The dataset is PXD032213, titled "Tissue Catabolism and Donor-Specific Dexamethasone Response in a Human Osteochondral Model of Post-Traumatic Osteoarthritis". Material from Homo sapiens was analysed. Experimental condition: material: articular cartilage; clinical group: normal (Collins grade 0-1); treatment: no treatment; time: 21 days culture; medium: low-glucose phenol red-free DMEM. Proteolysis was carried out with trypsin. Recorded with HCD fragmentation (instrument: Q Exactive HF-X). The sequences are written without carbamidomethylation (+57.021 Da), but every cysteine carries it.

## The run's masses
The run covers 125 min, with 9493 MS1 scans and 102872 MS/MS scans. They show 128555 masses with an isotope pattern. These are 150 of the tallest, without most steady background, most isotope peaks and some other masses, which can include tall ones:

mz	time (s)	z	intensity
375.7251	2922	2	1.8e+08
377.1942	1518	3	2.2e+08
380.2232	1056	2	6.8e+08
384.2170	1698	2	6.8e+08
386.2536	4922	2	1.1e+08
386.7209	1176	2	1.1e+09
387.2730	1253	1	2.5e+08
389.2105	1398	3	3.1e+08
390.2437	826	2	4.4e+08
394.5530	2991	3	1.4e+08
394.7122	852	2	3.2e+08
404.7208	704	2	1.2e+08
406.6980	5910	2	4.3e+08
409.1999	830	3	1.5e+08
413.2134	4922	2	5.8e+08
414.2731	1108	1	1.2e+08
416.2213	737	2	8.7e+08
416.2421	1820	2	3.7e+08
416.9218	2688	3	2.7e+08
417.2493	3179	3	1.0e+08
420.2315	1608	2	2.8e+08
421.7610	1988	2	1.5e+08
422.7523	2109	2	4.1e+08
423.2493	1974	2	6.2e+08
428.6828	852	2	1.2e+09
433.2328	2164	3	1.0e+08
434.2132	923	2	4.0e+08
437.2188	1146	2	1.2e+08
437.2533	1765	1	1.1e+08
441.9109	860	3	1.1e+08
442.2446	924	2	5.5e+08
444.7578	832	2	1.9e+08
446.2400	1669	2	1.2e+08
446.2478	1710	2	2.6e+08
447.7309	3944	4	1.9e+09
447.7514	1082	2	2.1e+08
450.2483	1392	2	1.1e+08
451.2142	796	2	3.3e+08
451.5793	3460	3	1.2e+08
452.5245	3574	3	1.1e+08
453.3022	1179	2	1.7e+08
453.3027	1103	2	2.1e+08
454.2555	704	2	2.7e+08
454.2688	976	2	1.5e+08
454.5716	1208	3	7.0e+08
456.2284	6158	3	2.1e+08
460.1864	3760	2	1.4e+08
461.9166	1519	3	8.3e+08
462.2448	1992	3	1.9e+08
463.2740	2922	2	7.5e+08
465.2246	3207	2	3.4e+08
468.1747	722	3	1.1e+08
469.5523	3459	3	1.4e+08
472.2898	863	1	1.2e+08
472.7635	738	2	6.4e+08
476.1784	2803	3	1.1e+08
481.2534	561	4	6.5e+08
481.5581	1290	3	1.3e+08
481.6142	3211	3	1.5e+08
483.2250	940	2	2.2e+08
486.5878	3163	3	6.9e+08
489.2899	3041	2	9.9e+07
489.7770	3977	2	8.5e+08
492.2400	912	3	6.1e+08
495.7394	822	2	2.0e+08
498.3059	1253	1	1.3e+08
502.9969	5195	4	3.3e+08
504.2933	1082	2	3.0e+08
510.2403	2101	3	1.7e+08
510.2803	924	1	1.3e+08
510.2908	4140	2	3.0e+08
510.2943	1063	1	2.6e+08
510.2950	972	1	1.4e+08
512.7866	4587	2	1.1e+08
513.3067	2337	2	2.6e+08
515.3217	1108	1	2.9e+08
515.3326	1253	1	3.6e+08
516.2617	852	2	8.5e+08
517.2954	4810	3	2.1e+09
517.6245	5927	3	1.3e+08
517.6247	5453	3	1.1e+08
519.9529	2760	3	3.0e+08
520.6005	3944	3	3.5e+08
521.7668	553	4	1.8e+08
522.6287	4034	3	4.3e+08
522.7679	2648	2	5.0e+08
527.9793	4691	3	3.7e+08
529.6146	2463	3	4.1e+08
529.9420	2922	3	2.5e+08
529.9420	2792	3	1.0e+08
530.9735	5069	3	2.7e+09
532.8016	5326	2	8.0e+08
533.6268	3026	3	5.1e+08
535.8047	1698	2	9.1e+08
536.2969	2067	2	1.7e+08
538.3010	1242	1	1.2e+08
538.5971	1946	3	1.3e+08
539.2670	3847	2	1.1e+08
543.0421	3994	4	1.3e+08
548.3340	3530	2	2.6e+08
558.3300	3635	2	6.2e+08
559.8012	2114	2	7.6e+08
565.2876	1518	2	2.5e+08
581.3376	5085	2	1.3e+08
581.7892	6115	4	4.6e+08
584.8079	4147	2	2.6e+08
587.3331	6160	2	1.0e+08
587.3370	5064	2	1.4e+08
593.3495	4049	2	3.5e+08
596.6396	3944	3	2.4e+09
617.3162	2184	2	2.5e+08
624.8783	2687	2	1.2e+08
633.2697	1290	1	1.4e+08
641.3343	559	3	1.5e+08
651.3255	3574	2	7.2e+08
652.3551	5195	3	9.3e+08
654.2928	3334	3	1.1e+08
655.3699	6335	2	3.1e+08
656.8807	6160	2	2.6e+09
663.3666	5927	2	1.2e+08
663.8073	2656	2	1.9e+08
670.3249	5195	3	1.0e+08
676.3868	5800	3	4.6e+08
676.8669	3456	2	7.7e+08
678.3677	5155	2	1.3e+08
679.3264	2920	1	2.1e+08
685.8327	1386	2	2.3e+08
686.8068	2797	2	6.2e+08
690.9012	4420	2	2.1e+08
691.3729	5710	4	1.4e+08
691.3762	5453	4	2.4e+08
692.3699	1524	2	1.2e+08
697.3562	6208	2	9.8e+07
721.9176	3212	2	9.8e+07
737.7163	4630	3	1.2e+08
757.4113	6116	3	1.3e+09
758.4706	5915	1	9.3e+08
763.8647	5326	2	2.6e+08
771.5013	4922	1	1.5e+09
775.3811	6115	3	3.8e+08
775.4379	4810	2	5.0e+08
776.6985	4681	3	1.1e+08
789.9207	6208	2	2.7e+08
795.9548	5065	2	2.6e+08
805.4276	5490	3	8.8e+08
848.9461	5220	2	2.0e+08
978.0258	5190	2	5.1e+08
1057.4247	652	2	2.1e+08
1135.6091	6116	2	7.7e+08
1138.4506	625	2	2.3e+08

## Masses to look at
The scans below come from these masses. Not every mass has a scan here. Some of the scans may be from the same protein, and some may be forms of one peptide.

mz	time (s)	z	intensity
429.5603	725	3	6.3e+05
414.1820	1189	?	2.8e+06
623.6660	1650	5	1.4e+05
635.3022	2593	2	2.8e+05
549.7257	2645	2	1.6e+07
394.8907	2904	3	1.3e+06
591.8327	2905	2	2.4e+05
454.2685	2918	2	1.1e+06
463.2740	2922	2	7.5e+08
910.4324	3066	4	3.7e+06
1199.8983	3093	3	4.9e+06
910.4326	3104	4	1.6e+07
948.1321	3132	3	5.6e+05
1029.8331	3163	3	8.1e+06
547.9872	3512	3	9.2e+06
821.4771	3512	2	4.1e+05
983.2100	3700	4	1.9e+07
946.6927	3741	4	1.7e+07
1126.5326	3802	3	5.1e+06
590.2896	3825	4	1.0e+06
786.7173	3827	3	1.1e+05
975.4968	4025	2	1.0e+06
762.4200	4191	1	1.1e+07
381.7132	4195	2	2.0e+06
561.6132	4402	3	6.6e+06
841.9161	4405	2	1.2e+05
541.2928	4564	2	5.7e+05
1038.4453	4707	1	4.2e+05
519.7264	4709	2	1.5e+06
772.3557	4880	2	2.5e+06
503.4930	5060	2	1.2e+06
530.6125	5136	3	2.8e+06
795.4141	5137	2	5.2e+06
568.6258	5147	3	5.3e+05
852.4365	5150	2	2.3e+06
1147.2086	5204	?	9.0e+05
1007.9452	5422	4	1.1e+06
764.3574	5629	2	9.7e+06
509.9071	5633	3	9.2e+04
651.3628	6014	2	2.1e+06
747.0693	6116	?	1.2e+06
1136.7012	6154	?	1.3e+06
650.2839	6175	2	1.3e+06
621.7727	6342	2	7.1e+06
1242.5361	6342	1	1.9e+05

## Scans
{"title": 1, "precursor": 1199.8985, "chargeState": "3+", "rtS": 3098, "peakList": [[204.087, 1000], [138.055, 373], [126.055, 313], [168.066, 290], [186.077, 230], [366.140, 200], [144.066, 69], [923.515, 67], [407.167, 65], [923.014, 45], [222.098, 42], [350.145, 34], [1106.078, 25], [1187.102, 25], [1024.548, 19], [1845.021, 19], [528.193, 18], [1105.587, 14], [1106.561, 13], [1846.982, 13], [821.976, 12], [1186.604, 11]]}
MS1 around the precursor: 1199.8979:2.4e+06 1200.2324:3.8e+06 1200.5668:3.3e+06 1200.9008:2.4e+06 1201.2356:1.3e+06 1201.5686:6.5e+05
Ranked matches: not identified

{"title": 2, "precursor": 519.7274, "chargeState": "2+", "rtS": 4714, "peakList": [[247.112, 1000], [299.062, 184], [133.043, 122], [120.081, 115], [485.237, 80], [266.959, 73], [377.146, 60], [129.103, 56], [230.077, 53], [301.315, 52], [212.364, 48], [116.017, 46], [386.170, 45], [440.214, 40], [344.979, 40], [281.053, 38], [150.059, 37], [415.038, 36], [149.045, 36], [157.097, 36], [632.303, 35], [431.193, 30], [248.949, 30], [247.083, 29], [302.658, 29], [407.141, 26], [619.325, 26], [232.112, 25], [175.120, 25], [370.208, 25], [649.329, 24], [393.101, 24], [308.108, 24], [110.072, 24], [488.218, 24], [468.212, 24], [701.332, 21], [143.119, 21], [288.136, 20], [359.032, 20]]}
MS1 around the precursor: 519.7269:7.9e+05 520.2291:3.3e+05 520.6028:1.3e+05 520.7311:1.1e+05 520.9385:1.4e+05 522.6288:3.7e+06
Ranked matches: {"VGVNDFCPM": "99%"}
Source protein: Biglycan (BGN, P21810)
Fragment matches: immonium F = 120.081, a2 = 129.103, immonium C(cam) = 133.043, y1 = 150.059, b2 = 157.097, int ND = 230.077, y2 = 247.112, int FC = 308.108, b4 = 370.208, int NDF = 377.146, int GVND = 386.170, y3 = 407.141, b5-NH3 = 468.212, b5 = 485.237, b6 = 632.303

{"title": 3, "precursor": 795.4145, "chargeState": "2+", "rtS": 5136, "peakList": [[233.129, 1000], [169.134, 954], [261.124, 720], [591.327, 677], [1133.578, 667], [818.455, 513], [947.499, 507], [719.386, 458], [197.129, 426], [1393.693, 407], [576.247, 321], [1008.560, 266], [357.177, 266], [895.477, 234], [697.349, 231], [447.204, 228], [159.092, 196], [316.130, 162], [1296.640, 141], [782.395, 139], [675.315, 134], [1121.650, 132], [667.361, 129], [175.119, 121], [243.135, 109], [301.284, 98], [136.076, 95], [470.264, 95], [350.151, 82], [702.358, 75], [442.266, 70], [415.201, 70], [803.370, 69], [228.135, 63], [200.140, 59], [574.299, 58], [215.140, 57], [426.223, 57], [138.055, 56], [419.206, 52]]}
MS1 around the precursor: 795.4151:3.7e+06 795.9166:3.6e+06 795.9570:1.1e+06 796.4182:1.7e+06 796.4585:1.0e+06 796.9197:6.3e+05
Ranked matches: {"PVPYWEVQPATFR": "99%"}
Source protein: Biglycan (BGN, P21810)
Fragment matches: immonium Y = 136.076, immonium W = 159.092, a2 = 169.134, y1 = 175.119, b2 = 197.129, int VQ-CO = 200.140, int VQ = 228.135, int PY-CO = 233.129, int PY = 261.124, int WE = 316.130, int YW = 350.151, int EVQ = 357.177, int WEV = 415.201, int PYW = 447.204, y5-NH3 = 574.299, int PYWE = 576.247, y5 = 591.327, int PYWEV = 675.315, y11++ = 697.349, y6-NH3 = 702.358, y6 = 719.386, int PYWEVQ = 803.370, y7 = 818.455, y8 = 947.499, y9 = 1133.578, y10 = 1296.640, y11 = 1393.693

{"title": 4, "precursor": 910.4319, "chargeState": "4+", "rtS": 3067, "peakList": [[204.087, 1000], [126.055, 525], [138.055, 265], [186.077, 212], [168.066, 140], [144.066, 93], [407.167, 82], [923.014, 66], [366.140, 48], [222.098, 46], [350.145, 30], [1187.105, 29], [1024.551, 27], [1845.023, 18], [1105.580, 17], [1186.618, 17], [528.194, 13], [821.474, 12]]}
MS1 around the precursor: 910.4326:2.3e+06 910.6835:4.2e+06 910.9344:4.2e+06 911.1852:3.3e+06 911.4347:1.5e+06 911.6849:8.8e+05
Ranked matches: unidentified

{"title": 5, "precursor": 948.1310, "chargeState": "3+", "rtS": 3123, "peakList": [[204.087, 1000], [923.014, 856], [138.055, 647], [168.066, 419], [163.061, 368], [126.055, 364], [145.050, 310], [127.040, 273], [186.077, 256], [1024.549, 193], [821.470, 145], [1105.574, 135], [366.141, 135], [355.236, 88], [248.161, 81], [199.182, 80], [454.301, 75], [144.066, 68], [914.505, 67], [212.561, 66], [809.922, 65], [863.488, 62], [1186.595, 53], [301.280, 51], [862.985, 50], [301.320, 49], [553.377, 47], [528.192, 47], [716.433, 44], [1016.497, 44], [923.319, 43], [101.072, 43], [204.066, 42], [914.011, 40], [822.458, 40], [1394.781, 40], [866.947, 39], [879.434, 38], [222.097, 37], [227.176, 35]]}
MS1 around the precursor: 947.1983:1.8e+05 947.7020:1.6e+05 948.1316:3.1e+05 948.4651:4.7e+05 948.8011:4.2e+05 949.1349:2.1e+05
Ranked matches: {"LLQVVYLHSNNITK with an N-glycan of about 1200 Da, composition not settled": "90%"}
Source protein: Biglycan (BGN, P21810)
Fragment matches: immonium Q = 101.072, oxonium HexNAc fragment = 138.055, oxonium HexNAc fragment = 144.066, oxonium HexNAc-2H2O = 168.066, oxonium HexNAc-H2O = 186.077, a2 = 199.182, oxonium HexNAc = 204.087, b2 = 227.176, y2 = 248.161, b3 = 355.236, oxonium HexHexNAc = 366.141, b4 = 454.301, oxonium Hex2HexNAc = 528.192, b5 = 553.377, b6 = 716.433, Y0++ = 821.470, Y1++ = 923.014, Y2++ = 1024.549, Y3++ = 1105.574, Y4++ = 1186.595, b12 = 1394.781

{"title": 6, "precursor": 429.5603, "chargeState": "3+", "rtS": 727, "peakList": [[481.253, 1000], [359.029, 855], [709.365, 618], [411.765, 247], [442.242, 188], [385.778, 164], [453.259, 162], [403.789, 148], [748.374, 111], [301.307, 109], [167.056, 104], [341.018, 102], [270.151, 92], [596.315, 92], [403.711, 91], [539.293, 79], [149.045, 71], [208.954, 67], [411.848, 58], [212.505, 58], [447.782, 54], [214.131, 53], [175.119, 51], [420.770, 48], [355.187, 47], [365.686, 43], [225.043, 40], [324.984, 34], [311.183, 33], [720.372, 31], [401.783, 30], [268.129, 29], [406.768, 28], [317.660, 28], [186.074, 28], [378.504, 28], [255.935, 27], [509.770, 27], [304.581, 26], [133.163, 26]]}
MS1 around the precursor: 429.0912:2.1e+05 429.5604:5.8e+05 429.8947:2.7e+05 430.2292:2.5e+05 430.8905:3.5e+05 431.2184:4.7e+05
Ranked matches: {"RGPP[Oxidation]GPP[Oxidation]GPP[Oxidation]GPR": "65%", "something unlisted": "35%"}
Source protein: Collagen alpha-1(IX) chain (COL9A1, P20849) (or a close relative), if the peptide is right
Fragment matches: y1 = 175.119, b2 = 214.131, int GPP[Oxidation] = 268.129, y5++ = 270.151, b3 = 311.183, y7++ = 355.187, b8-H2O++ = 365.686, y8++ = 403.711, y4 = 442.242, a5 = 453.259, b5 = 481.253, y5 = 539.293, y6 = 596.315, y7 = 709.365, b8 = 748.374

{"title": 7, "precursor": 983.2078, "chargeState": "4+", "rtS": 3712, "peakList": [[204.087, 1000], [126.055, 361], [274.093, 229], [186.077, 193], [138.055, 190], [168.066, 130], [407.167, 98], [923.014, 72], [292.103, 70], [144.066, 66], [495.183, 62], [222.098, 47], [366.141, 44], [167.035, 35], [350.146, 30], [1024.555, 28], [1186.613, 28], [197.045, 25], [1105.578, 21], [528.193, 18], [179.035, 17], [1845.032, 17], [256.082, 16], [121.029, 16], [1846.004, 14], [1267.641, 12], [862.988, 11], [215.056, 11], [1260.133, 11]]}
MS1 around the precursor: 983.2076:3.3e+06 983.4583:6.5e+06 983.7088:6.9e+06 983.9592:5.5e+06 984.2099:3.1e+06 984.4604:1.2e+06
Ranked matches: no confident match

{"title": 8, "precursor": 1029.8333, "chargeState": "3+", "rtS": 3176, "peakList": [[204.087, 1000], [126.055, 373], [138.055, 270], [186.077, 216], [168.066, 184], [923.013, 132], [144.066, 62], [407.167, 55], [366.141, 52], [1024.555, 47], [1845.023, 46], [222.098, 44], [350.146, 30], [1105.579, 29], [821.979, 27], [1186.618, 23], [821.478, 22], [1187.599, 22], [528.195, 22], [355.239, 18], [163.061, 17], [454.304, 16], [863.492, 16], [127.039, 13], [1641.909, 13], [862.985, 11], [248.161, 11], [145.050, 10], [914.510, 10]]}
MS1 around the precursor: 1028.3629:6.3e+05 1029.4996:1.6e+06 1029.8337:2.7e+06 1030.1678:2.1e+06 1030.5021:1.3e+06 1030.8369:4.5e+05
Ranked matches: {"LLQVVYLHSNNITK carrying about 1445 Da of N-glycan of unsettled composition, taking the precursor as the M+1 isotope peak": "90%"}
Source protein: Biglycan (BGN, P21810)
Fragment matches: oxonium HexNAc fragment = 138.055, oxonium HexNAc fragment = 144.066, oxonium HexNAc-2H2O = 168.066, oxonium HexNAc-H2O = 186.077, oxonium HexNAc = 204.087, y2 = 248.161, b3 = 355.239, oxonium HexHexNAc = 366.141, b4 = 454.304, oxonium Hex2HexNAc = 528.195, Y0++ = 821.478, Y0++ 13C = 821.979, Y1++ = 923.013, Y2++ = 1024.555, Y3++ = 1105.579, Y4++ = 1186.618, Y0 = 1641.909, Y1 = 1845.023

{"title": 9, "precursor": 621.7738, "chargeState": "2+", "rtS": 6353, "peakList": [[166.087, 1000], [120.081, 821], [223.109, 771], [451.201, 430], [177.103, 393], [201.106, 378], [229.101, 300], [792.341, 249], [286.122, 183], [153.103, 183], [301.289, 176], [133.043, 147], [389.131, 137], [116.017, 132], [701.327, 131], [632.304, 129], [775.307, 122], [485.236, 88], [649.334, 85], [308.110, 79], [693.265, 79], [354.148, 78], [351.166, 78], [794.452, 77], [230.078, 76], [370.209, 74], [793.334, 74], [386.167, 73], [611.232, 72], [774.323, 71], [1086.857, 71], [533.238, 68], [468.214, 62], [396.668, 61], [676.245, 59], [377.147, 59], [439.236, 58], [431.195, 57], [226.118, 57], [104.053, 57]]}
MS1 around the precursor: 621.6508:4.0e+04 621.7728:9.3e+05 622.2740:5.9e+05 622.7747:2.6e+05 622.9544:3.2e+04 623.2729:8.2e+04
Relative to scan 2, the neutral mass is about 204.09 Da heavier. Recurring here: scan 2's b4, b5 and b6. Shifted by that mass: scan 2's y1 to 354.148 (y3 here), y2 to 451.201 (y4 here), y3 to 611.232 (y5 here).
Ranked matches: {"VGVNDFCPMGF": "99%"}
Source protein: Biglycan (BGN, P21810)
Fragment matches: immonium M = 104.053, immonium F = 120.081, immonium C(cam) = 133.043, y1 = 166.087, int PM-CO = 201.106, y2 = 223.109, int PM = 229.101, int ND = 230.078, int PMG = 286.122, y3 = 354.148, b4 = 370.209, int NDF = 377.147, int GVND = 386.167, int CPM = 389.131, y4 = 451.201, b5-NH3 = 468.214, b5 = 485.236, y5 = 611.232, b6 = 632.304, b7-H2O = 774.323, b7-NH3 = 775.307, b7 = 792.341

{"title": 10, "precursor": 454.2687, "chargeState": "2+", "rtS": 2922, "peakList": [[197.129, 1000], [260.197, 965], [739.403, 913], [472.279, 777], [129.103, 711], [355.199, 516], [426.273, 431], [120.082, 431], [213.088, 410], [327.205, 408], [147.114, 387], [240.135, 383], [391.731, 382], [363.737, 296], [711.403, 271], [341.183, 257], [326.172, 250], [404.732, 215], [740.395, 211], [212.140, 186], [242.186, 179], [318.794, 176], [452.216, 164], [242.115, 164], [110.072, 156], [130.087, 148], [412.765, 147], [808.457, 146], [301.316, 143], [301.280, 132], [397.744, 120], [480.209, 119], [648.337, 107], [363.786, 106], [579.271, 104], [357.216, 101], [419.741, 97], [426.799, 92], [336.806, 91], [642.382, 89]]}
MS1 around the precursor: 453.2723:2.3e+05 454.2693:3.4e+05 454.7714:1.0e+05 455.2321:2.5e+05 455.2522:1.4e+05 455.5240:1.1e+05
Ranked matches: {"VPS[Dehydrated]GLPDLK": "90%"}
Source protein: Biglycan (BGN, P21810)
Fragment matches: y1-H2O = 129.103, y1-NH3 = 130.087, y1 = 147.114, b2 = 197.129, int S[Dehydrated]GL = 240.135, y2-H2O = 242.186, y2 = 260.197, int LPD = 326.172, y3-H2O = 357.216, y8++ = 404.732, y4 = 472.279, y6 = 642.382, b7 = 648.337, y7 = 711.403, y8 = 808.457

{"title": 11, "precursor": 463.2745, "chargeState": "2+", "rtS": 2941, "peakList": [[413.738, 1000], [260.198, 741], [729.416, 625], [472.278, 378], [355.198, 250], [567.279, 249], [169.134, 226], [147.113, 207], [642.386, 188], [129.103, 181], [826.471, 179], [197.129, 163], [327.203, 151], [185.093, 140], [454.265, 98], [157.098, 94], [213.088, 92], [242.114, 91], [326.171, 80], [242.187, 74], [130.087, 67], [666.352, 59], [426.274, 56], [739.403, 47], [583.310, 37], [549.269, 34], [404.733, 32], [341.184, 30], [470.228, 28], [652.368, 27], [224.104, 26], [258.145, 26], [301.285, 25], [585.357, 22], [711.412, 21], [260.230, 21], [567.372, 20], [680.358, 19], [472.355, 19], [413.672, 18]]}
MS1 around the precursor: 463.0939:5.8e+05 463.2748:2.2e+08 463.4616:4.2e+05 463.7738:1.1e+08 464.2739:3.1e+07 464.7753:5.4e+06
Relative to scan 10, the neutral mass is about 18.01 Da heavier. Recurring here: that scan's b2, y1, y2, y4 and y6. Moved by the same mass, divided by the ion's charge: that scan's b7 to 666.352, y7 to 729.416, y8 to 826.471, y8++ to 413.738.
Ranked matches: {"VPSGLPDLK": "99%"}
Source protein: Biglycan (BGN, P21810)
Fragment matches: y1-H2O = 129.103, y1-NH3 = 130.087, y1 = 147.113, int PS-CO = 157.098, a2 = 169.134, int PS = 185.093, b2 = 197.129, int PD = 213.088, int PSG-H2O = 224.104, int PSG = 242.114, y2-H2O = 242.187, int SGL = 258.145, y2 = 260.198, int LPD = 326.171, b4 = 341.184, int PSGL = 355.198, y8-H2O++ = 404.733, y8++ = 413.738, a5 = 426.274, b5 = 454.265, y4 = 472.278, int PSGLPD = 567.279, y5 = 585.357, y6 = 642.386, b7 = 666.352, y7-H2O = 711.412, y7 = 729.416, y8 = 826.471

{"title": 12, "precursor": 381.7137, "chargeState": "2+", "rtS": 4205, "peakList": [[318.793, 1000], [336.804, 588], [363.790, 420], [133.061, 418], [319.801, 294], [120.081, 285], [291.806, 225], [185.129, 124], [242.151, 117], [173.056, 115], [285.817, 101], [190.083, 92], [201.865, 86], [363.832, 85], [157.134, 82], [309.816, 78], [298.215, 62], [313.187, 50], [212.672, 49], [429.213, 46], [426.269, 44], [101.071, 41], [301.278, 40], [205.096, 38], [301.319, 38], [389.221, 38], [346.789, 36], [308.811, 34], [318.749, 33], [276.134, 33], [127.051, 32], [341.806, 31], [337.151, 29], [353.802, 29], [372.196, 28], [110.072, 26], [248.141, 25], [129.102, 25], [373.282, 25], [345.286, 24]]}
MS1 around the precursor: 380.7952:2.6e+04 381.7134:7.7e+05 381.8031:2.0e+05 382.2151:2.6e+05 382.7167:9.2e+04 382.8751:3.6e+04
Ranked matches: {"LAIQFGN": "95%"}
Source protein: Biglycan (BGN, P21810)
Fragment matches: immonium Q = 101.071, immonium F = 120.081, y1 = 133.061, a2 = 157.134, y2-NH3 = 173.056, b2 = 185.129, y2 = 190.083, b3 = 298.215, int AIQ = 313.187, y3 = 337.151, int IQF = 389.221, b4 = 426.269

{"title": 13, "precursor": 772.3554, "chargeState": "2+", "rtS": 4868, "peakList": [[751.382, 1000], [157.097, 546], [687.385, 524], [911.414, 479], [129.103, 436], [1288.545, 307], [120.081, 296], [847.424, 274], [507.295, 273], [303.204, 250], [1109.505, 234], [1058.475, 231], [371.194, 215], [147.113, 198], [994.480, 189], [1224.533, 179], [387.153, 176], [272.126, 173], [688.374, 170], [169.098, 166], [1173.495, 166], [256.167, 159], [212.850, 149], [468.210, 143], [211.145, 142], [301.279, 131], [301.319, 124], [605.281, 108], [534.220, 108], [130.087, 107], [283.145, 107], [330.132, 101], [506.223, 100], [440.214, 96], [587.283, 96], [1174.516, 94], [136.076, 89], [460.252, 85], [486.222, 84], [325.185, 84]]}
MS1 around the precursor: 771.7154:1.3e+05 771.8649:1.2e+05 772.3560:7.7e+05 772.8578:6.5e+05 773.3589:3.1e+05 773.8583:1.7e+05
Ranked matches: {"VGVN[Deamidated]DFCPM[Oxidation]GFGVK": "60%", "VGVN[Deamidated]DFCP[Oxidation]MGFGVK": "35%"}
These differ only in where the modification sits.
Source protein: Biglycan (BGN, P21810)
Fragment matches (first sequence): immonium F = 120.081, a2 = 129.103, y1-NH3 = 130.087, y1 = 147.113, b2 = 157.097, b3 = 256.167, int GVN[Deamidated] = 272.126, y3 = 303.204, int VN[Deamidated]D = 330.132, b4 = 371.194, int GVN[Deamidated]D = 387.153, b5-H2O = 468.210, b5 = 486.222, y5 = 507.295, int PM[Oxidation]GFGV = 605.281, y7-CH4SO = 687.385, y7 = 751.382, y8 = 911.414, y9-CH4SO = 994.480, y9 = 1058.475, y11-CH4SO = 1224.533, y11 = 1288.545

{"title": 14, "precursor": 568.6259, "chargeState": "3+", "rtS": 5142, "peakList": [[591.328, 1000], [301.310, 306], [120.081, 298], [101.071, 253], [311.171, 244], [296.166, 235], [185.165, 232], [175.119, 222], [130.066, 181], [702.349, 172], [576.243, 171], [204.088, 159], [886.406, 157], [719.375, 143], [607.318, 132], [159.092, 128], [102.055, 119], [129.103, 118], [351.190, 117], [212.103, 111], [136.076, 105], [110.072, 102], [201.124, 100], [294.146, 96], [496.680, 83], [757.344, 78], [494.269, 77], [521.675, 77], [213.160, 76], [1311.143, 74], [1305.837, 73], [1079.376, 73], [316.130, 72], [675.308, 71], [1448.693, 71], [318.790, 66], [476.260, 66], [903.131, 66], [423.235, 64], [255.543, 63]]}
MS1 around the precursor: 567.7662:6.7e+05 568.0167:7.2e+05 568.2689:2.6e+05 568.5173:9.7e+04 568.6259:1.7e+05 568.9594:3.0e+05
Relative to scan 3, the neutral mass is about 114.04 Da heavier. Shared peaks include that scan's y1, y5 and y6. Shifted by that mass: scan 3's b2 to 311.171 (b3 here).
Ranked matches: {"NPVPYWEVQPATFR": "99%"}
Source protein: Biglycan (BGN, P21810)
Fragment matches: immonium Q = 101.071, immonium E = 102.055, immonium F = 120.081, immonium Y = 136.076, immonium W = 159.092, y1 = 175.119, b2 = 212.103, b3-NH3 = 294.146, y5++ = 296.166, b3 = 311.171, int WE = 316.130, y6-H2O++ = 351.190, y3 = 423.235, y4-H2O = 476.260, y4 = 494.269, int PYWE = 576.243, y5 = 591.328, y6-NH3 = 702.349, y6 = 719.375, b7 = 886.406

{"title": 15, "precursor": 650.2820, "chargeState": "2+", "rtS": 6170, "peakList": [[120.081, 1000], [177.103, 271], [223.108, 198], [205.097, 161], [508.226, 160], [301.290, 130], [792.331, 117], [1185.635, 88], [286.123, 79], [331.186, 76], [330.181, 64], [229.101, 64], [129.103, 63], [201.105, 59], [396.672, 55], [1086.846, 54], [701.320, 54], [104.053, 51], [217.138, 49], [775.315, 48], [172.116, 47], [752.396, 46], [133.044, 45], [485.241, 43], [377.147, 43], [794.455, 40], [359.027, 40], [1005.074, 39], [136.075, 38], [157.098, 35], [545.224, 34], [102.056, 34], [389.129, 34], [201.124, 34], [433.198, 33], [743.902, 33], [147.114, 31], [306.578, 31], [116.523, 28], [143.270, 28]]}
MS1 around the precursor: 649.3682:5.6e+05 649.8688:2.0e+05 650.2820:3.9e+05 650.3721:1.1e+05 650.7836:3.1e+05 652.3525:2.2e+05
Against scan 9, this peptide measures about 57.02 Da heavier. Shared peaks include that scan's b5 and b7. Moved by the same mass: scan 9's y1 to 223.108 (y2 here), y4 to 508.226 (y5 here).
Ranked matches: {"VGVNDFCPMGFG": "75%", "something unlisted": "25%"}
Source protein: Biglycan (BGN, P21810), if the peptide is right
Fragment matches: immonium M = 104.053, immonium F = 120.081, a2 = 129.103, immonium C(cam) = 133.044, b2 = 157.098, int PM-CO = 201.105, y2-H2O = 205.097, y2 = 223.108, int PM = 229.101, int PMG = 286.123, int NDF = 377.147, b5 = 485.241, y5 = 508.226, b7-NH3 = 775.315, b7 = 792.331

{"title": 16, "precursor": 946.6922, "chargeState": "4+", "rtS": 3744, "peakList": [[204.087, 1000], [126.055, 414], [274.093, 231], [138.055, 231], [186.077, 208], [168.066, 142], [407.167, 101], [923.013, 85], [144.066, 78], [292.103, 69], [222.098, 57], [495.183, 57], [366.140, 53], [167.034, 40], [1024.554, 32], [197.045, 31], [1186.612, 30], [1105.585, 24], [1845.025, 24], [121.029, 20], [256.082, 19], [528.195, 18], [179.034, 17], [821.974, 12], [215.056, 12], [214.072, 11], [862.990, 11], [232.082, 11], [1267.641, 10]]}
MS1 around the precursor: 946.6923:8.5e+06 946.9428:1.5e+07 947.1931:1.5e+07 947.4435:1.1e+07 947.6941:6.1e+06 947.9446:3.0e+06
Ranked matches: no confident match

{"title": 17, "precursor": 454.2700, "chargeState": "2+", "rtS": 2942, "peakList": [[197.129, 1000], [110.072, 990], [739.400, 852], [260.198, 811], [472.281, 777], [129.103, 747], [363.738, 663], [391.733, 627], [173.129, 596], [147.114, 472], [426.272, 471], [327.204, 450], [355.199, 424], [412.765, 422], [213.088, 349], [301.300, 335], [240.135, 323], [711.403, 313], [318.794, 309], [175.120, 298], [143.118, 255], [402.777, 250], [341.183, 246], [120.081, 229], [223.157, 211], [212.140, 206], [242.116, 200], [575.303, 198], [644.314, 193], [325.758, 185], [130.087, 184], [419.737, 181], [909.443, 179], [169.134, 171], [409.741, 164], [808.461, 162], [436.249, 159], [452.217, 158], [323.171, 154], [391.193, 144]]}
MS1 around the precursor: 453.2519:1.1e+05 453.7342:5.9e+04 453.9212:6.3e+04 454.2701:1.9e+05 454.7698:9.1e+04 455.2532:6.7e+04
Same precursor as scan 10 and at about the same time. Shared peaks include that scan's b2, y1, y2, y4, y7 and y8.
Ranked matches: {"VPS[Dehydrated]GLPDLK": "75%", "VPSGLPD[Dehydrated]LK": "5%", "something unlisted": "20%"}
These differ only in where the modification sits.
Source protein: Biglycan (BGN, P21810), if the peptide is right
Fragment matches (first sequence): y1-H2O = 129.103, y1-NH3 = 130.087, y1 = 147.114, a2 = 169.134, b2 = 197.129, int S[Dehydrated]GL = 240.135, y2 = 260.198, b4 = 323.171, b5 = 436.249, y4 = 472.281, y7 = 711.403, y8 = 808.461

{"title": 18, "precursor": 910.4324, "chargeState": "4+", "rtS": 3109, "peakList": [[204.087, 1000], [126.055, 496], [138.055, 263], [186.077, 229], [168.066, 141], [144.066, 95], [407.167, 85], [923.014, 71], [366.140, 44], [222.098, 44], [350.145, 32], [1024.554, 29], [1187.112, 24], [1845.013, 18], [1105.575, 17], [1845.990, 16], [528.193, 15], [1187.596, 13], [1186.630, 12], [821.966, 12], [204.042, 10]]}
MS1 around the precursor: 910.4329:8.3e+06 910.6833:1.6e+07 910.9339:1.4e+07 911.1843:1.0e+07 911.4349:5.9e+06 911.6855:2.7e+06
Ranked matches: none found

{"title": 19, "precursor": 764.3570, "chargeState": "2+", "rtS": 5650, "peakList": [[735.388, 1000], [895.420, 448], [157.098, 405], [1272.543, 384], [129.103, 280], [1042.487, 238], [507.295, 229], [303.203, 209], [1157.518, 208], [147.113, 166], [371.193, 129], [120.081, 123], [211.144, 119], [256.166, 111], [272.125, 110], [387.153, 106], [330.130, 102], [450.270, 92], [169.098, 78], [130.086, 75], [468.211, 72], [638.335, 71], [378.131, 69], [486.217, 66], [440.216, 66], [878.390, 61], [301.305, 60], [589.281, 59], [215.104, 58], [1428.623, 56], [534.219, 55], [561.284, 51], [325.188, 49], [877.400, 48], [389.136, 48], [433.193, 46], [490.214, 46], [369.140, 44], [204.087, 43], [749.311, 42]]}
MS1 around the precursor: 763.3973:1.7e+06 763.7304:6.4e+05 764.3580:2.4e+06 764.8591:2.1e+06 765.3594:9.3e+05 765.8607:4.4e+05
Ranked matches: {"VGVN[Deamidated]DFCPMGFGVK": "99%"}
Source protein: Biglycan (BGN, P21810)
Fragment matches: immonium F = 120.081, a2 = 129.103, y1-NH3 = 130.086, y1 = 147.113, b2 = 157.098, int VN[Deamidated] = 215.104, b3 = 256.166, int GVN[Deamidated] = 272.125, y3 = 303.203, int VN[Deamidated]D = 330.130, b4 = 371.193, int N[Deamidated]DF = 378.131, int GVN[Deamidated]D = 387.153, int PMGF = 433.193, y4 = 450.270, b5-H2O = 468.211, b5 = 486.217, int PMGFG = 490.214, y5 = 507.295, int PMGFGV = 589.281, y6 = 638.335, y7 = 735.388, y8-NH3 = 878.390, y8 = 895.420, y9 = 1042.487, y10 = 1157.518, y11 = 1272.543, y13 = 1428.623

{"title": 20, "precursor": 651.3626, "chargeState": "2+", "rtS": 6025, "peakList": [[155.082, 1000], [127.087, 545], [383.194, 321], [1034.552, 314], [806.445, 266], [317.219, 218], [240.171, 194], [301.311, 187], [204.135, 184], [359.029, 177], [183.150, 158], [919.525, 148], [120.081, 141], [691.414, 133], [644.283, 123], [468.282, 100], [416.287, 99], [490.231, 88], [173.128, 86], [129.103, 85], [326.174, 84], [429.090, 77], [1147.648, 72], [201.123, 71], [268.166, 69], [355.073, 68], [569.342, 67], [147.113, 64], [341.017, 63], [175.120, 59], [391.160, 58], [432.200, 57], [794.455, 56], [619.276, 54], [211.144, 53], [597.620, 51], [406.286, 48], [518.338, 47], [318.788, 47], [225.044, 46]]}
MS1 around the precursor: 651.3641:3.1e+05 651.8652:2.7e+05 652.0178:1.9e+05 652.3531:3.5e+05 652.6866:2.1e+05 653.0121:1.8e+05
Ranked matches: {"GPIDIDGFAVLGK": "99%"}
Source protein: Collagen alpha-1(IX) chain (COL9A1, P20849)
Fragment matches: immonium F = 120.081, a2 = 127.087, y1-H2O = 129.103, y1 = 147.113, b2 = 155.082, int PI-CO = 183.150, y2 = 204.135, int PI = 211.144, a3 = 240.171, b3 = 268.166, y3 = 317.219, int PID = 326.174, b4 = 383.194, int DGFA = 391.160, y4 = 416.287, y7 = 691.414, y8 = 806.445, y9 = 919.525, y10 = 1034.552, y11 = 1147.648

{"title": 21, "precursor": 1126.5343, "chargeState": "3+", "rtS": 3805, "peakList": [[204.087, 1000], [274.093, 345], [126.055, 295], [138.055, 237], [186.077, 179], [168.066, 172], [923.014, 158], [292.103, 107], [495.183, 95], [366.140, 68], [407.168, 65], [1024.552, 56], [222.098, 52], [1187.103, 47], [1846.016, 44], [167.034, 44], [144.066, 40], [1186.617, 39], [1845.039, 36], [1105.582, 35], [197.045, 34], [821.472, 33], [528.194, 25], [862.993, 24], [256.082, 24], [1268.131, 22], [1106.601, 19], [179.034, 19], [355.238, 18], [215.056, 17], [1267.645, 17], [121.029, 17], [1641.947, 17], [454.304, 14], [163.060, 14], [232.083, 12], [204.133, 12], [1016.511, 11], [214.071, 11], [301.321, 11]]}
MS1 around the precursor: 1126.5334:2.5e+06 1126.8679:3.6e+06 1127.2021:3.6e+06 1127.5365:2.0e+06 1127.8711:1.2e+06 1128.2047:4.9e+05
Ranked matches: no reliable match

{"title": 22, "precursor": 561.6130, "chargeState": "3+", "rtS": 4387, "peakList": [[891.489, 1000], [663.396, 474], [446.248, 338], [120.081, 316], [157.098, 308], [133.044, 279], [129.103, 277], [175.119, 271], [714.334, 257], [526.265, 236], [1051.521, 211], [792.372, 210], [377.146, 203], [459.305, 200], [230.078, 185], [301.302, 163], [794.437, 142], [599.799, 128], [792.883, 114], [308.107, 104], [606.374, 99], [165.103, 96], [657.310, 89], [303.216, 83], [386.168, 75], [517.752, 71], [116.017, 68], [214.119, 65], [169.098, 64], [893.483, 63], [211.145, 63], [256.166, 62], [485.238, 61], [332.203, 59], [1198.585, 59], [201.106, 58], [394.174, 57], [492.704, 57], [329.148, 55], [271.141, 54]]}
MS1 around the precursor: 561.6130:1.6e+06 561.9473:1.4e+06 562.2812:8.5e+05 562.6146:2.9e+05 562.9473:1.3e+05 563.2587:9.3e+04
Compared with scan 9, the neutral mass is about 440.28 Da heavier. The peaks in common include scan 9's b5. Shifted by that mass: that scan's y1 to 606.374 (y5 here), y2 to 663.396 (y6 here), y3 to 794.437 (y7 here), y4 to 891.489 (y8 here), y5 to 1051.521 (y9 here).
Ranked matches: {"VGVNDFCPMGFGVKR": "99%"}
Source protein: Biglycan (BGN, P21810)
Fragment matches: immonium F = 120.081, a2 = 129.103, immonium C(cam) = 133.044, b2 = 157.098, y1 = 175.119, int VN = 214.119, int ND = 230.078, b3 = 256.166, int GVN = 271.141, y2 = 303.216, int FC = 308.107, int VND = 329.148, y6++ = 332.203, int NDF = 377.146, int GVND = 386.168, y8++ = 446.248, y4 = 459.305, b5 = 485.238, y9-NH3++ = 517.752, y9++ = 526.265, y10++ = 599.799, y5 = 606.374, y11++ = 657.310, y6 = 663.396, y12++ = 714.334, y14++ = 792.372, y7 = 794.437, y8 = 891.489, y9 = 1051.521, y10 = 1198.585

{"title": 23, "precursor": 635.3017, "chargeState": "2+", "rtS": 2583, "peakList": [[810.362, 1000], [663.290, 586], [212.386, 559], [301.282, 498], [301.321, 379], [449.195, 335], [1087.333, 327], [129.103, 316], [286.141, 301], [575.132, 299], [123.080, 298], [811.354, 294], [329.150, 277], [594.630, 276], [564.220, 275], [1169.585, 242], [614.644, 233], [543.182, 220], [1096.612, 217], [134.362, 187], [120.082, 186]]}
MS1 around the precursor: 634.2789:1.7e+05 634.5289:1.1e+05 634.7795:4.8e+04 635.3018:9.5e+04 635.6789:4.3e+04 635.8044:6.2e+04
Ranked matches: {"SSATLFVDCNR": "90%"}
Source protein: Collagen alpha-1(IX) chain (COL9A1, P20849)
Fragment matches: immonium F = 120.082, b4-H2O = 329.150, y3 = 449.195, y4 = 564.220, y5 = 663.290, y6 = 810.362

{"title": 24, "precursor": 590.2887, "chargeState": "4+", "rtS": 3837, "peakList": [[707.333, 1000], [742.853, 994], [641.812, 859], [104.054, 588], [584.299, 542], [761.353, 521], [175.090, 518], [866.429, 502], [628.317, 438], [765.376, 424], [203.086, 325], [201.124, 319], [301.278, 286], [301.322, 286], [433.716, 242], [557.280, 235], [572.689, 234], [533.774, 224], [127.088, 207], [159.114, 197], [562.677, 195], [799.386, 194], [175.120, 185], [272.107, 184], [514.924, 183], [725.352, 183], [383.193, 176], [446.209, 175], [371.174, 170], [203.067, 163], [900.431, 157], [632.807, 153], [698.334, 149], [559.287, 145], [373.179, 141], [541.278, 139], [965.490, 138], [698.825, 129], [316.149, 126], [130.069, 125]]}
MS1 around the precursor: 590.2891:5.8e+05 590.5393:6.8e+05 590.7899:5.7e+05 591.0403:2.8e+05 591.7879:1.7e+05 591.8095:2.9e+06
Ranked matches: {"MASVGLSDIAMDTTVTHATSHGR": "99%"}
Source protein: Basement membrane-specific heparan sulfate proteoglycan core protein (HSPG2, P98160)
Fragment matches: immonium M = 104.054, a2 = 175.090, y1 = 175.120, int LS = 201.124, int SD = 203.067, b2 = 203.086, b3-H2O = 272.107, int LSD = 316.149, b4-H2O = 371.174, y7++ = 383.193, y8++ = 433.716, b5 = 446.209, y10++ = 533.774, b6-H2O = 541.278, y5 = 557.280, b6 = 559.287, y11++ = 584.299, y6 = 628.317, y12-H2O++ = 632.807, y12++ = 641.812, y13-H2O++ = 698.334, y13-NH3++ = 698.825, y13++ = 707.333, y14++ = 742.853, b8 = 761.353, y7 = 765.376, y15++ = 799.386, y8 = 866.429, y17++ = 900.431, y9 = 965.490

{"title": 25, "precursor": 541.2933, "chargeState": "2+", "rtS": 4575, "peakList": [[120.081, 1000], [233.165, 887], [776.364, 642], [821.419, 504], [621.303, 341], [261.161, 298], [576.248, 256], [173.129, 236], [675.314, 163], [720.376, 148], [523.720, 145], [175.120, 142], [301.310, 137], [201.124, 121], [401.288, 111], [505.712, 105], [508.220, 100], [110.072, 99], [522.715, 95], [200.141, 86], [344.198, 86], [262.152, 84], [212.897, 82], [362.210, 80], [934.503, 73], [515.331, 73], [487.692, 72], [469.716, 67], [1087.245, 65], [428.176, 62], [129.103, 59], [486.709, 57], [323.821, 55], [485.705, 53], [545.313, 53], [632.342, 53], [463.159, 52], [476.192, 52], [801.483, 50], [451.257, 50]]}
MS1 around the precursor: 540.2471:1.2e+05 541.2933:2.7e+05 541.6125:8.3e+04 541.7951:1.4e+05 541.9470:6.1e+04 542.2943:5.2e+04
Ranked matches: {"FLTDGM[Oxidation]LLR": "98%"}
Source protein: ATP-dependent RNA helicase DHX33 (DHX33, Q9H6R0)
Fragment matches: immonium F = 120.081, y1 = 175.120, a2 = 233.165, b2 = 261.161, b3-H2O = 344.198, b3 = 362.210, y3 = 401.288, y6 = 720.376, b7-H2O = 776.364, y7 = 821.419, y8 = 934.503

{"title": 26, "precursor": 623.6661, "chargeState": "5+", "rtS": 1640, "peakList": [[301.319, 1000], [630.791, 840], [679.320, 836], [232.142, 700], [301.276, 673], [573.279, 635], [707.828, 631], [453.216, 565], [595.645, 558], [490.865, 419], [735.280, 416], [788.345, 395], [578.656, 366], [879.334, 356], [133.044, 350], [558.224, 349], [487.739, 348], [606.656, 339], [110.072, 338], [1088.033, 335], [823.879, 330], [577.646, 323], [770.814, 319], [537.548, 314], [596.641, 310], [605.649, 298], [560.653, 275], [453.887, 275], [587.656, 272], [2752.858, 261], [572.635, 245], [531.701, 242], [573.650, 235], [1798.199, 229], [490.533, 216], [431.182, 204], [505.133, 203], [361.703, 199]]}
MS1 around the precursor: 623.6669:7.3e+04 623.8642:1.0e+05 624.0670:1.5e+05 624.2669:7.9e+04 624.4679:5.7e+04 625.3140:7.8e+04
Ranked matches: {"CEHSQ[Ammonia-loss]ALHCHPEACGPDATCVNRPDGR": "35%", "something unlisted": "65%"}
Source protein: Basement membrane-specific heparan sulfate proteoglycan core protein (HSPG2, P98160), if the peptide is right
Fragment matches: immonium H = 110.072, a1 = 133.044, y2 = 232.142, y12+++ = 453.216, b12+++ = 490.533, y10++ = 573.279, y11++ = 630.791, y12++ = 679.320, y13++ = 707.828, b12++ = 735.280, b13++ = 770.814, b15++ = 879.334

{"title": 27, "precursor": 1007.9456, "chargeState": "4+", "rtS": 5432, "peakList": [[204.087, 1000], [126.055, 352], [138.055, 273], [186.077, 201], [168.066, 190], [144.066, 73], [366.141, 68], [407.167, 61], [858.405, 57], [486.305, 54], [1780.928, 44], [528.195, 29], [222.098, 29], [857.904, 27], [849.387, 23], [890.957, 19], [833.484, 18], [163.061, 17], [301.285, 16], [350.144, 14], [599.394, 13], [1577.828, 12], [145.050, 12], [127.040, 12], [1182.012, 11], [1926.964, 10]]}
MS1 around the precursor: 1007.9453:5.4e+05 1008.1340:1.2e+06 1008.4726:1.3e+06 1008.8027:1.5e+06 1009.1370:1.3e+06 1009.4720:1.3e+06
Ranked matches: {"MIENGSLSFLPTLR carrying about 2450 Da of N-glycan of unsettled composition, taking the precursor as the M+1 isotope peak": "90%"}
Source protein: Biglycan (BGN, P21810)
Fragment matches: oxonium HexNAc fragment = 138.055, oxonium HexNAc fragment = 144.066, oxonium HexNAc-2H2O = 168.066, oxonium HexNAc-H2O = 186.077, oxonium HexNAc = 204.087, oxonium HexHexNAc = 366.141, y4 = 486.305, oxonium Hex2HexNAc = 528.195, y5 = 599.394, y7 = 833.484, Y1++ = 890.957, Y0 = 1577.828, Y1 = 1780.928, Y1+Fuc = 1926.964

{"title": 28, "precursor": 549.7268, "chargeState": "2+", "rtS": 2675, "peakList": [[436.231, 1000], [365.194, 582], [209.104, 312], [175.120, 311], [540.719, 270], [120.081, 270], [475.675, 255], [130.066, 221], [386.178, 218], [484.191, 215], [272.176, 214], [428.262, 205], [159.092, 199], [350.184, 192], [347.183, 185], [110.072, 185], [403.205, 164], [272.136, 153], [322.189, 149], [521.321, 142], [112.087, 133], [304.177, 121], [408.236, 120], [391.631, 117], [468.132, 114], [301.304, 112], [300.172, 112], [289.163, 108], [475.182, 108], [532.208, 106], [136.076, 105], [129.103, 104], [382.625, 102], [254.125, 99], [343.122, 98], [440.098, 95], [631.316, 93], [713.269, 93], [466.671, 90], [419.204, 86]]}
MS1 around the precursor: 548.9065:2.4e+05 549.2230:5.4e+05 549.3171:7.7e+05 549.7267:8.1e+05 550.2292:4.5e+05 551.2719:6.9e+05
Ranked matches: {"CWYEGNNR": "90%"}
Source protein: Single-strand DNA endonuclease ASTE1 (ASTE1, Q2TB18)
Fragment matches: immonium R-NH3 = 112.087, immonium Y = 136.076, immonium W = 159.092, y1 = 175.120, y2-NH3 = 272.136, y2 = 289.163, y3-NH3 = 386.178, y3 = 403.205, precursor-H2O++ = 540.719

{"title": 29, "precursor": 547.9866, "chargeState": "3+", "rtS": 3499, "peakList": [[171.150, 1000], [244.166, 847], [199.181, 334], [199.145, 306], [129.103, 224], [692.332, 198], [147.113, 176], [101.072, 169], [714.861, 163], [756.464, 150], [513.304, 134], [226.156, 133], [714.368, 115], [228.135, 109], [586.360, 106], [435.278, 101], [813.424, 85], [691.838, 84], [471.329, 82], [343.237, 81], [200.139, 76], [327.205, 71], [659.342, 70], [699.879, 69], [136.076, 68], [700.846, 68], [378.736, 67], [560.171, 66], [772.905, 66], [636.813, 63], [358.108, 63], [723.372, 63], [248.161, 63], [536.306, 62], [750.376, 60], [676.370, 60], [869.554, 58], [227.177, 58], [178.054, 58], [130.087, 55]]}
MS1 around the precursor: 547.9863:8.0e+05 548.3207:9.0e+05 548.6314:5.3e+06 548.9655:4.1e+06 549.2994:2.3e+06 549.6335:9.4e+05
Ranked matches: {"LLQVVYLHSNNITK": "90%"}
Source protein: Biglycan (BGN, P21810)
Fragment matches: immonium Q = 101.072, y1-H2O = 129.103, y1-NH3 = 130.087, immonium Y = 136.076, y1 = 147.113, a2 = 199.181, b2 = 227.177, y2 = 248.161, y3-H2O = 343.237, y6-NH3 = 659.342, y6 = 676.370, y12-NH3++ = 699.879, y7 = 813.424

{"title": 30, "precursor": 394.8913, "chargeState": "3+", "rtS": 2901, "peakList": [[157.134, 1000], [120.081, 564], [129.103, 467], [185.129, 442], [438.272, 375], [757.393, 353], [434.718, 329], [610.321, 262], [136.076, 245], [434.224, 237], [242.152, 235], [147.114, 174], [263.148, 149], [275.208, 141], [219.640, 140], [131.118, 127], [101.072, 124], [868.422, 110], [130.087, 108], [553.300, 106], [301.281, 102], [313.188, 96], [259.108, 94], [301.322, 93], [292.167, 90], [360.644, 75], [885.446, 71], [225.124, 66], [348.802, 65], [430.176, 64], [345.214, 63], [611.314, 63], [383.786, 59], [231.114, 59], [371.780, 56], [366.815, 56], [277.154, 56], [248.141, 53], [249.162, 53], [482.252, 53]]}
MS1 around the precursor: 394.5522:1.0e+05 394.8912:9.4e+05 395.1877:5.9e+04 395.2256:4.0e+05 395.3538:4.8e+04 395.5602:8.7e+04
Compared with scan 12, the neutral mass is about 420.24 Da heavier. The peaks in common include scan 12's b2. Moved by the same mass: scan 12's y1 to 553.300 (y4 here), y2 to 610.321 (y5 here), y3 to 757.393 (y6 here).
Ranked matches: {"LAIQFGN[Deamidated]YKK": "99%"}
Source protein: Biglycan (BGN, P21810)
Fragment matches: immonium Q = 101.072, immonium F = 120.081, y1-H2O = 129.103, y1-NH3 = 130.087, immonium Y = 136.076, y1 = 147.114, a2 = 157.134, b2 = 185.129, y3++ = 219.640, int IQ = 242.152, y2 = 275.208, y4++ = 277.154, int YK = 292.167, int AIQ = 313.188, y7-NH3++ = 434.718, y3 = 438.272, y4 = 553.300, y5 = 610.321, y6 = 757.393, y7-NH3 = 868.422, y7 = 885.446

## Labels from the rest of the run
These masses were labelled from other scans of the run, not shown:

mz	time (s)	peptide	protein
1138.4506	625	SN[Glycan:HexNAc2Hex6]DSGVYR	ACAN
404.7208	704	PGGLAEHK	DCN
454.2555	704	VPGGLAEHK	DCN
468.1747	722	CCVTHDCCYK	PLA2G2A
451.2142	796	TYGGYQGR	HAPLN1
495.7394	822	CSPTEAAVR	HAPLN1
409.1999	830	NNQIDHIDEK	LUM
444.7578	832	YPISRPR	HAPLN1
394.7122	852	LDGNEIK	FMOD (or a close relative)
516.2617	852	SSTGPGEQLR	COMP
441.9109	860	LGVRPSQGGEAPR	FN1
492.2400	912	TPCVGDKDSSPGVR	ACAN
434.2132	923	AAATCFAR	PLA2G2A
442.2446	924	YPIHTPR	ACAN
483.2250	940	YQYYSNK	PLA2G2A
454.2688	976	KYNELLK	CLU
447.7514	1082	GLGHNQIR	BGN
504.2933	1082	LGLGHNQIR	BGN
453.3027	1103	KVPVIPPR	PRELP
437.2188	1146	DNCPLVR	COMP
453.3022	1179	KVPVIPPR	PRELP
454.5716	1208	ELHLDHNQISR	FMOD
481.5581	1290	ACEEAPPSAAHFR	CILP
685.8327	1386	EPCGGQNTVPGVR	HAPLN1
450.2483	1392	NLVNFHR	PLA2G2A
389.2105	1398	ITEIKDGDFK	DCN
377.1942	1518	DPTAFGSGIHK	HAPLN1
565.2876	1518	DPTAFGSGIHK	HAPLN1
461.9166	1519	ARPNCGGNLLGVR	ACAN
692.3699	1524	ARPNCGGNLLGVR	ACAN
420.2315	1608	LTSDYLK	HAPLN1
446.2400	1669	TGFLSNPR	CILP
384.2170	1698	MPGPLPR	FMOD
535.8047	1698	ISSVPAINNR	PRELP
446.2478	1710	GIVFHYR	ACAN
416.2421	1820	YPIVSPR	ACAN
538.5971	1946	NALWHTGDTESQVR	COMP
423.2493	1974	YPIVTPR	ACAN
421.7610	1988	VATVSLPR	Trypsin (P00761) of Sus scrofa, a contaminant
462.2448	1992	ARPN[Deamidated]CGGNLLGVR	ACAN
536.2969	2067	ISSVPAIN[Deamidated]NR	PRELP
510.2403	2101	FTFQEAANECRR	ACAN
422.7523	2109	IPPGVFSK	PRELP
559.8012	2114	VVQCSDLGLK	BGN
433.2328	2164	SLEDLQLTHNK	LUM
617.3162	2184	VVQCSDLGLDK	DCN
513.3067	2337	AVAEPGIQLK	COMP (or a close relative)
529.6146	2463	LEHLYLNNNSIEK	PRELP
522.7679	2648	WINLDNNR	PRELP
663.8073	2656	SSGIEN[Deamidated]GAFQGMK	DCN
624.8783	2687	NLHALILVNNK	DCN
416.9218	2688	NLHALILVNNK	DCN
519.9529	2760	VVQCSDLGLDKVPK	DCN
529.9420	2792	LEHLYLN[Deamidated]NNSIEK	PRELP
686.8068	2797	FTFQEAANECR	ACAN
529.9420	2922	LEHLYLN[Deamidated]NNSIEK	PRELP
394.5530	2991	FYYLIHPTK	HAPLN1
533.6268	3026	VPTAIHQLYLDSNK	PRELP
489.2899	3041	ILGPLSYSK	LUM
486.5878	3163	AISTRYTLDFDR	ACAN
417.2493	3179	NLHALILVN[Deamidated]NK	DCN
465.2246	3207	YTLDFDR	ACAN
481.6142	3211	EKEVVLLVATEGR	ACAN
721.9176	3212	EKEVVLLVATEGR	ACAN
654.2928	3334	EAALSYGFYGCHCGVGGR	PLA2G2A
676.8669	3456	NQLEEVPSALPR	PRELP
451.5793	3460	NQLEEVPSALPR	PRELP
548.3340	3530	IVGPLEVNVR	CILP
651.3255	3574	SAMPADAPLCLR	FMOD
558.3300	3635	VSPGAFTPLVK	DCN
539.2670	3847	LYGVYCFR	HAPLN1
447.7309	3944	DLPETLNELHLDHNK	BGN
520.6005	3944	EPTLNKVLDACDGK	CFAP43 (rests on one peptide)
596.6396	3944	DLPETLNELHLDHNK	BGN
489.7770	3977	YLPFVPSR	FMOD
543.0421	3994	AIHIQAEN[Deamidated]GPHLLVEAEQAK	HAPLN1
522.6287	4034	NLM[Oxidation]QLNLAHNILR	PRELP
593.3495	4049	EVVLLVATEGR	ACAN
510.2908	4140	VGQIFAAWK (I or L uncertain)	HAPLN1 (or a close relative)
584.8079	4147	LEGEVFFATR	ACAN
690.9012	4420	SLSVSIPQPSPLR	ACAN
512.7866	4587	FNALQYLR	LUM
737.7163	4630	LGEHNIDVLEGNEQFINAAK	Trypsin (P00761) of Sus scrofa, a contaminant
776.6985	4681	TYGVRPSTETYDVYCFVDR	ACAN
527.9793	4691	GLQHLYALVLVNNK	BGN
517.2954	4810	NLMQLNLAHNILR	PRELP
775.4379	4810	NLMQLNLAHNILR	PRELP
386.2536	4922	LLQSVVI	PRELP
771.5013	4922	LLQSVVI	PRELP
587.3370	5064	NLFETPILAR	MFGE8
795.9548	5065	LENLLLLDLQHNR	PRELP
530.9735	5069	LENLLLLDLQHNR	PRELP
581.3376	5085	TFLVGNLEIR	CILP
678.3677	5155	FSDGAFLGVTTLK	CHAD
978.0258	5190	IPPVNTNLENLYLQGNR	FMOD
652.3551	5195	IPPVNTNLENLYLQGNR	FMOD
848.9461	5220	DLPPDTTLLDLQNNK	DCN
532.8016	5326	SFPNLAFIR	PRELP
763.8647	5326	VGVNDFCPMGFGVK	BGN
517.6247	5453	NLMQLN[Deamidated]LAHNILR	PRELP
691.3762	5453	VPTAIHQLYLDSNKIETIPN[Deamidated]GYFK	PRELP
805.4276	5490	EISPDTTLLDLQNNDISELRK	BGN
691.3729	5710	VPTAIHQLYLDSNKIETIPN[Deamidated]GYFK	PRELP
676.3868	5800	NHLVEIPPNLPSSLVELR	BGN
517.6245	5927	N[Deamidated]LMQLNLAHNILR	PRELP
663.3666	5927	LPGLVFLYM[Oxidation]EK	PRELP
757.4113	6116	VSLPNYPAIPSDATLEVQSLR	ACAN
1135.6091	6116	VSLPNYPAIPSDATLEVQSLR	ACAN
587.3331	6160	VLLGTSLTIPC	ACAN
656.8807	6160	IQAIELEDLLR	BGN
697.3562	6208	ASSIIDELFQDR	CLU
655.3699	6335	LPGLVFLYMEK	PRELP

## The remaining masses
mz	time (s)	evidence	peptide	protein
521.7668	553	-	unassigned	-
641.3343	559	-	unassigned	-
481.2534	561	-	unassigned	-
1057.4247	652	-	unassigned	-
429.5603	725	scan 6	RGPP[Oxidation]GPP[Oxidation]GPP[Oxidation]GPR (uncertain)	COL9A1 (or a close relative), if the peptide is right
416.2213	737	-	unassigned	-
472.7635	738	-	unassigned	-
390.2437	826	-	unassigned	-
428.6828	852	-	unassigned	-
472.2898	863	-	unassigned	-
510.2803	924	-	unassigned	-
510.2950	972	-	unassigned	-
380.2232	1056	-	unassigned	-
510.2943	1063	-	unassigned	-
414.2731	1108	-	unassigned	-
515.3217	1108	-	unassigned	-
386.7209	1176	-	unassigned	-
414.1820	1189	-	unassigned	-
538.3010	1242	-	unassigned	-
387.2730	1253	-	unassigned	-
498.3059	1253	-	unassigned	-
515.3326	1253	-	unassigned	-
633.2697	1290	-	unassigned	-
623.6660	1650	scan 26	CEHSQ[Ammonia-loss]ALHCHPEACGPDATCVNRPDGR (only a guess)	HSPG2, if the peptide is right
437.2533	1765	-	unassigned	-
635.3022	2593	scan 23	SSATLFVDCNR	COL9A1
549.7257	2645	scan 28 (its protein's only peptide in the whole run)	CWYEGNNR	ASTE1 (rests on one peptide)
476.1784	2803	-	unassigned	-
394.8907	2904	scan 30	LAIQFGN[Deamidated]YKK	BGN
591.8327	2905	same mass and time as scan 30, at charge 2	LAIQFGN[Deamidated]YKK	BGN
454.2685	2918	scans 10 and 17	VPS[Dehydrated]GLPDLK	BGN
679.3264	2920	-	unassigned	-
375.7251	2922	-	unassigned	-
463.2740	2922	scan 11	VPSGLPDLK	BGN
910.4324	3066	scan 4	unassigned	-
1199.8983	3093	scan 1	unassigned	-
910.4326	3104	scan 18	unassigned	-
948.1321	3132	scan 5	LLQVVYLHSNNITK, glycosylated (about 1200 Da of glycan, composition uncertain)	BGN
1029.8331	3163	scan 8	LLQVVYLHSNNITK carrying about 1445 Da of N-glycan of unsettled composition, taking the precursor as the M+1 isotope peak	BGN
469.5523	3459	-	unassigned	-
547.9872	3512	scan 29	LLQVVYLHSNNITK	BGN
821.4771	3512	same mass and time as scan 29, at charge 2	LLQVVYLHSNNITK	BGN
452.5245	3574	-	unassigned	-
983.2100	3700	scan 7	unassigned	-
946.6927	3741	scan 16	unassigned	-
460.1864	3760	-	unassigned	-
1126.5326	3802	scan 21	unassigned	-
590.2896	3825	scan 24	MASVGLSDIAMDTTVTHATSHGR	HSPG2
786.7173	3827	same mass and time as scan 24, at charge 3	MASVGLSDIAMDTTVTHATSHGR	HSPG2
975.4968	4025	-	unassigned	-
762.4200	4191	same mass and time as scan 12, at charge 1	LAIQFGN	BGN
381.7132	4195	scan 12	LAIQFGN	BGN
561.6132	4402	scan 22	VGVNDFCPMGFGVKR	BGN
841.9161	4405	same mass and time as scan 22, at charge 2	VGVNDFCPMGFGVKR	BGN
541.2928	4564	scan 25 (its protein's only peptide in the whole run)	FLTDGM[Oxidation]LLR	DHX33 (rests on one peptide)
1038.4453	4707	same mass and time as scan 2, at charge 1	VGVNDFCPM	BGN
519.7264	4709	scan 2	VGVNDFCPM	BGN
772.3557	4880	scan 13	VGVN[Deamidated]DFCPM[Oxidation]GFGVK (site uncertain)	BGN
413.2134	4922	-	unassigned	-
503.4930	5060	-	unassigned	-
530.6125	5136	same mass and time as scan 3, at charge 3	PVPYWEVQPATFR	BGN
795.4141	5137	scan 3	PVPYWEVQPATFR	BGN
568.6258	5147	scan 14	NPVPYWEVQPATFR	BGN
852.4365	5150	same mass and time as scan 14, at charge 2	NPVPYWEVQPATFR	BGN
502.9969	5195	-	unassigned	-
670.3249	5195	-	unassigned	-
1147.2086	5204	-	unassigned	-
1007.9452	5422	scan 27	MIENGSLSFLPTLR plus an N-glycan near 2450 Da; its composition is open, taking the precursor as the M+1 isotope peak	BGN
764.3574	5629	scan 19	VGVN[Deamidated]DFCPMGFGVK	BGN
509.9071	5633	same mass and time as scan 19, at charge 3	VGVN[Deamidated]DFCPMGFGVK	BGN
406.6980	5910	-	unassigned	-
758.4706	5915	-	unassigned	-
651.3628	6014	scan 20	GPIDIDGFAVLGK	COL9A1
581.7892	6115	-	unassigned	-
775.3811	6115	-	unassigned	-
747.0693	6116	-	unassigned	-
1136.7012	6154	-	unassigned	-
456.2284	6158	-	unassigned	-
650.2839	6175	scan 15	VGVNDFCPMGFG (uncertain)	BGN, if the peptide is right
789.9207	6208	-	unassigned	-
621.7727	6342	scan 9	VGVNDFCPMGF	BGN
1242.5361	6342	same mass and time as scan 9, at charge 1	VGVNDFCPMGF	BGN

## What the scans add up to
- Scans 2, 3, 5, 8, 9, 10, 11, 12, 13, 14, 19, 22, 27, 29 and 30: 11 peptides of Biglycan (BGN, P21810). These scans cover residues 267-280, 292-329, 340-353 and 359-368 of its 368 residues. Scans 15 and 17 may belong here too.
- Scans 20 and 23: 2 peptides of Collagen alpha-1(IX) chain (COL9A1, P20849). These scans cover residues 190-200 and 210-222 of its 921 residues. Scan 6 may belong here too.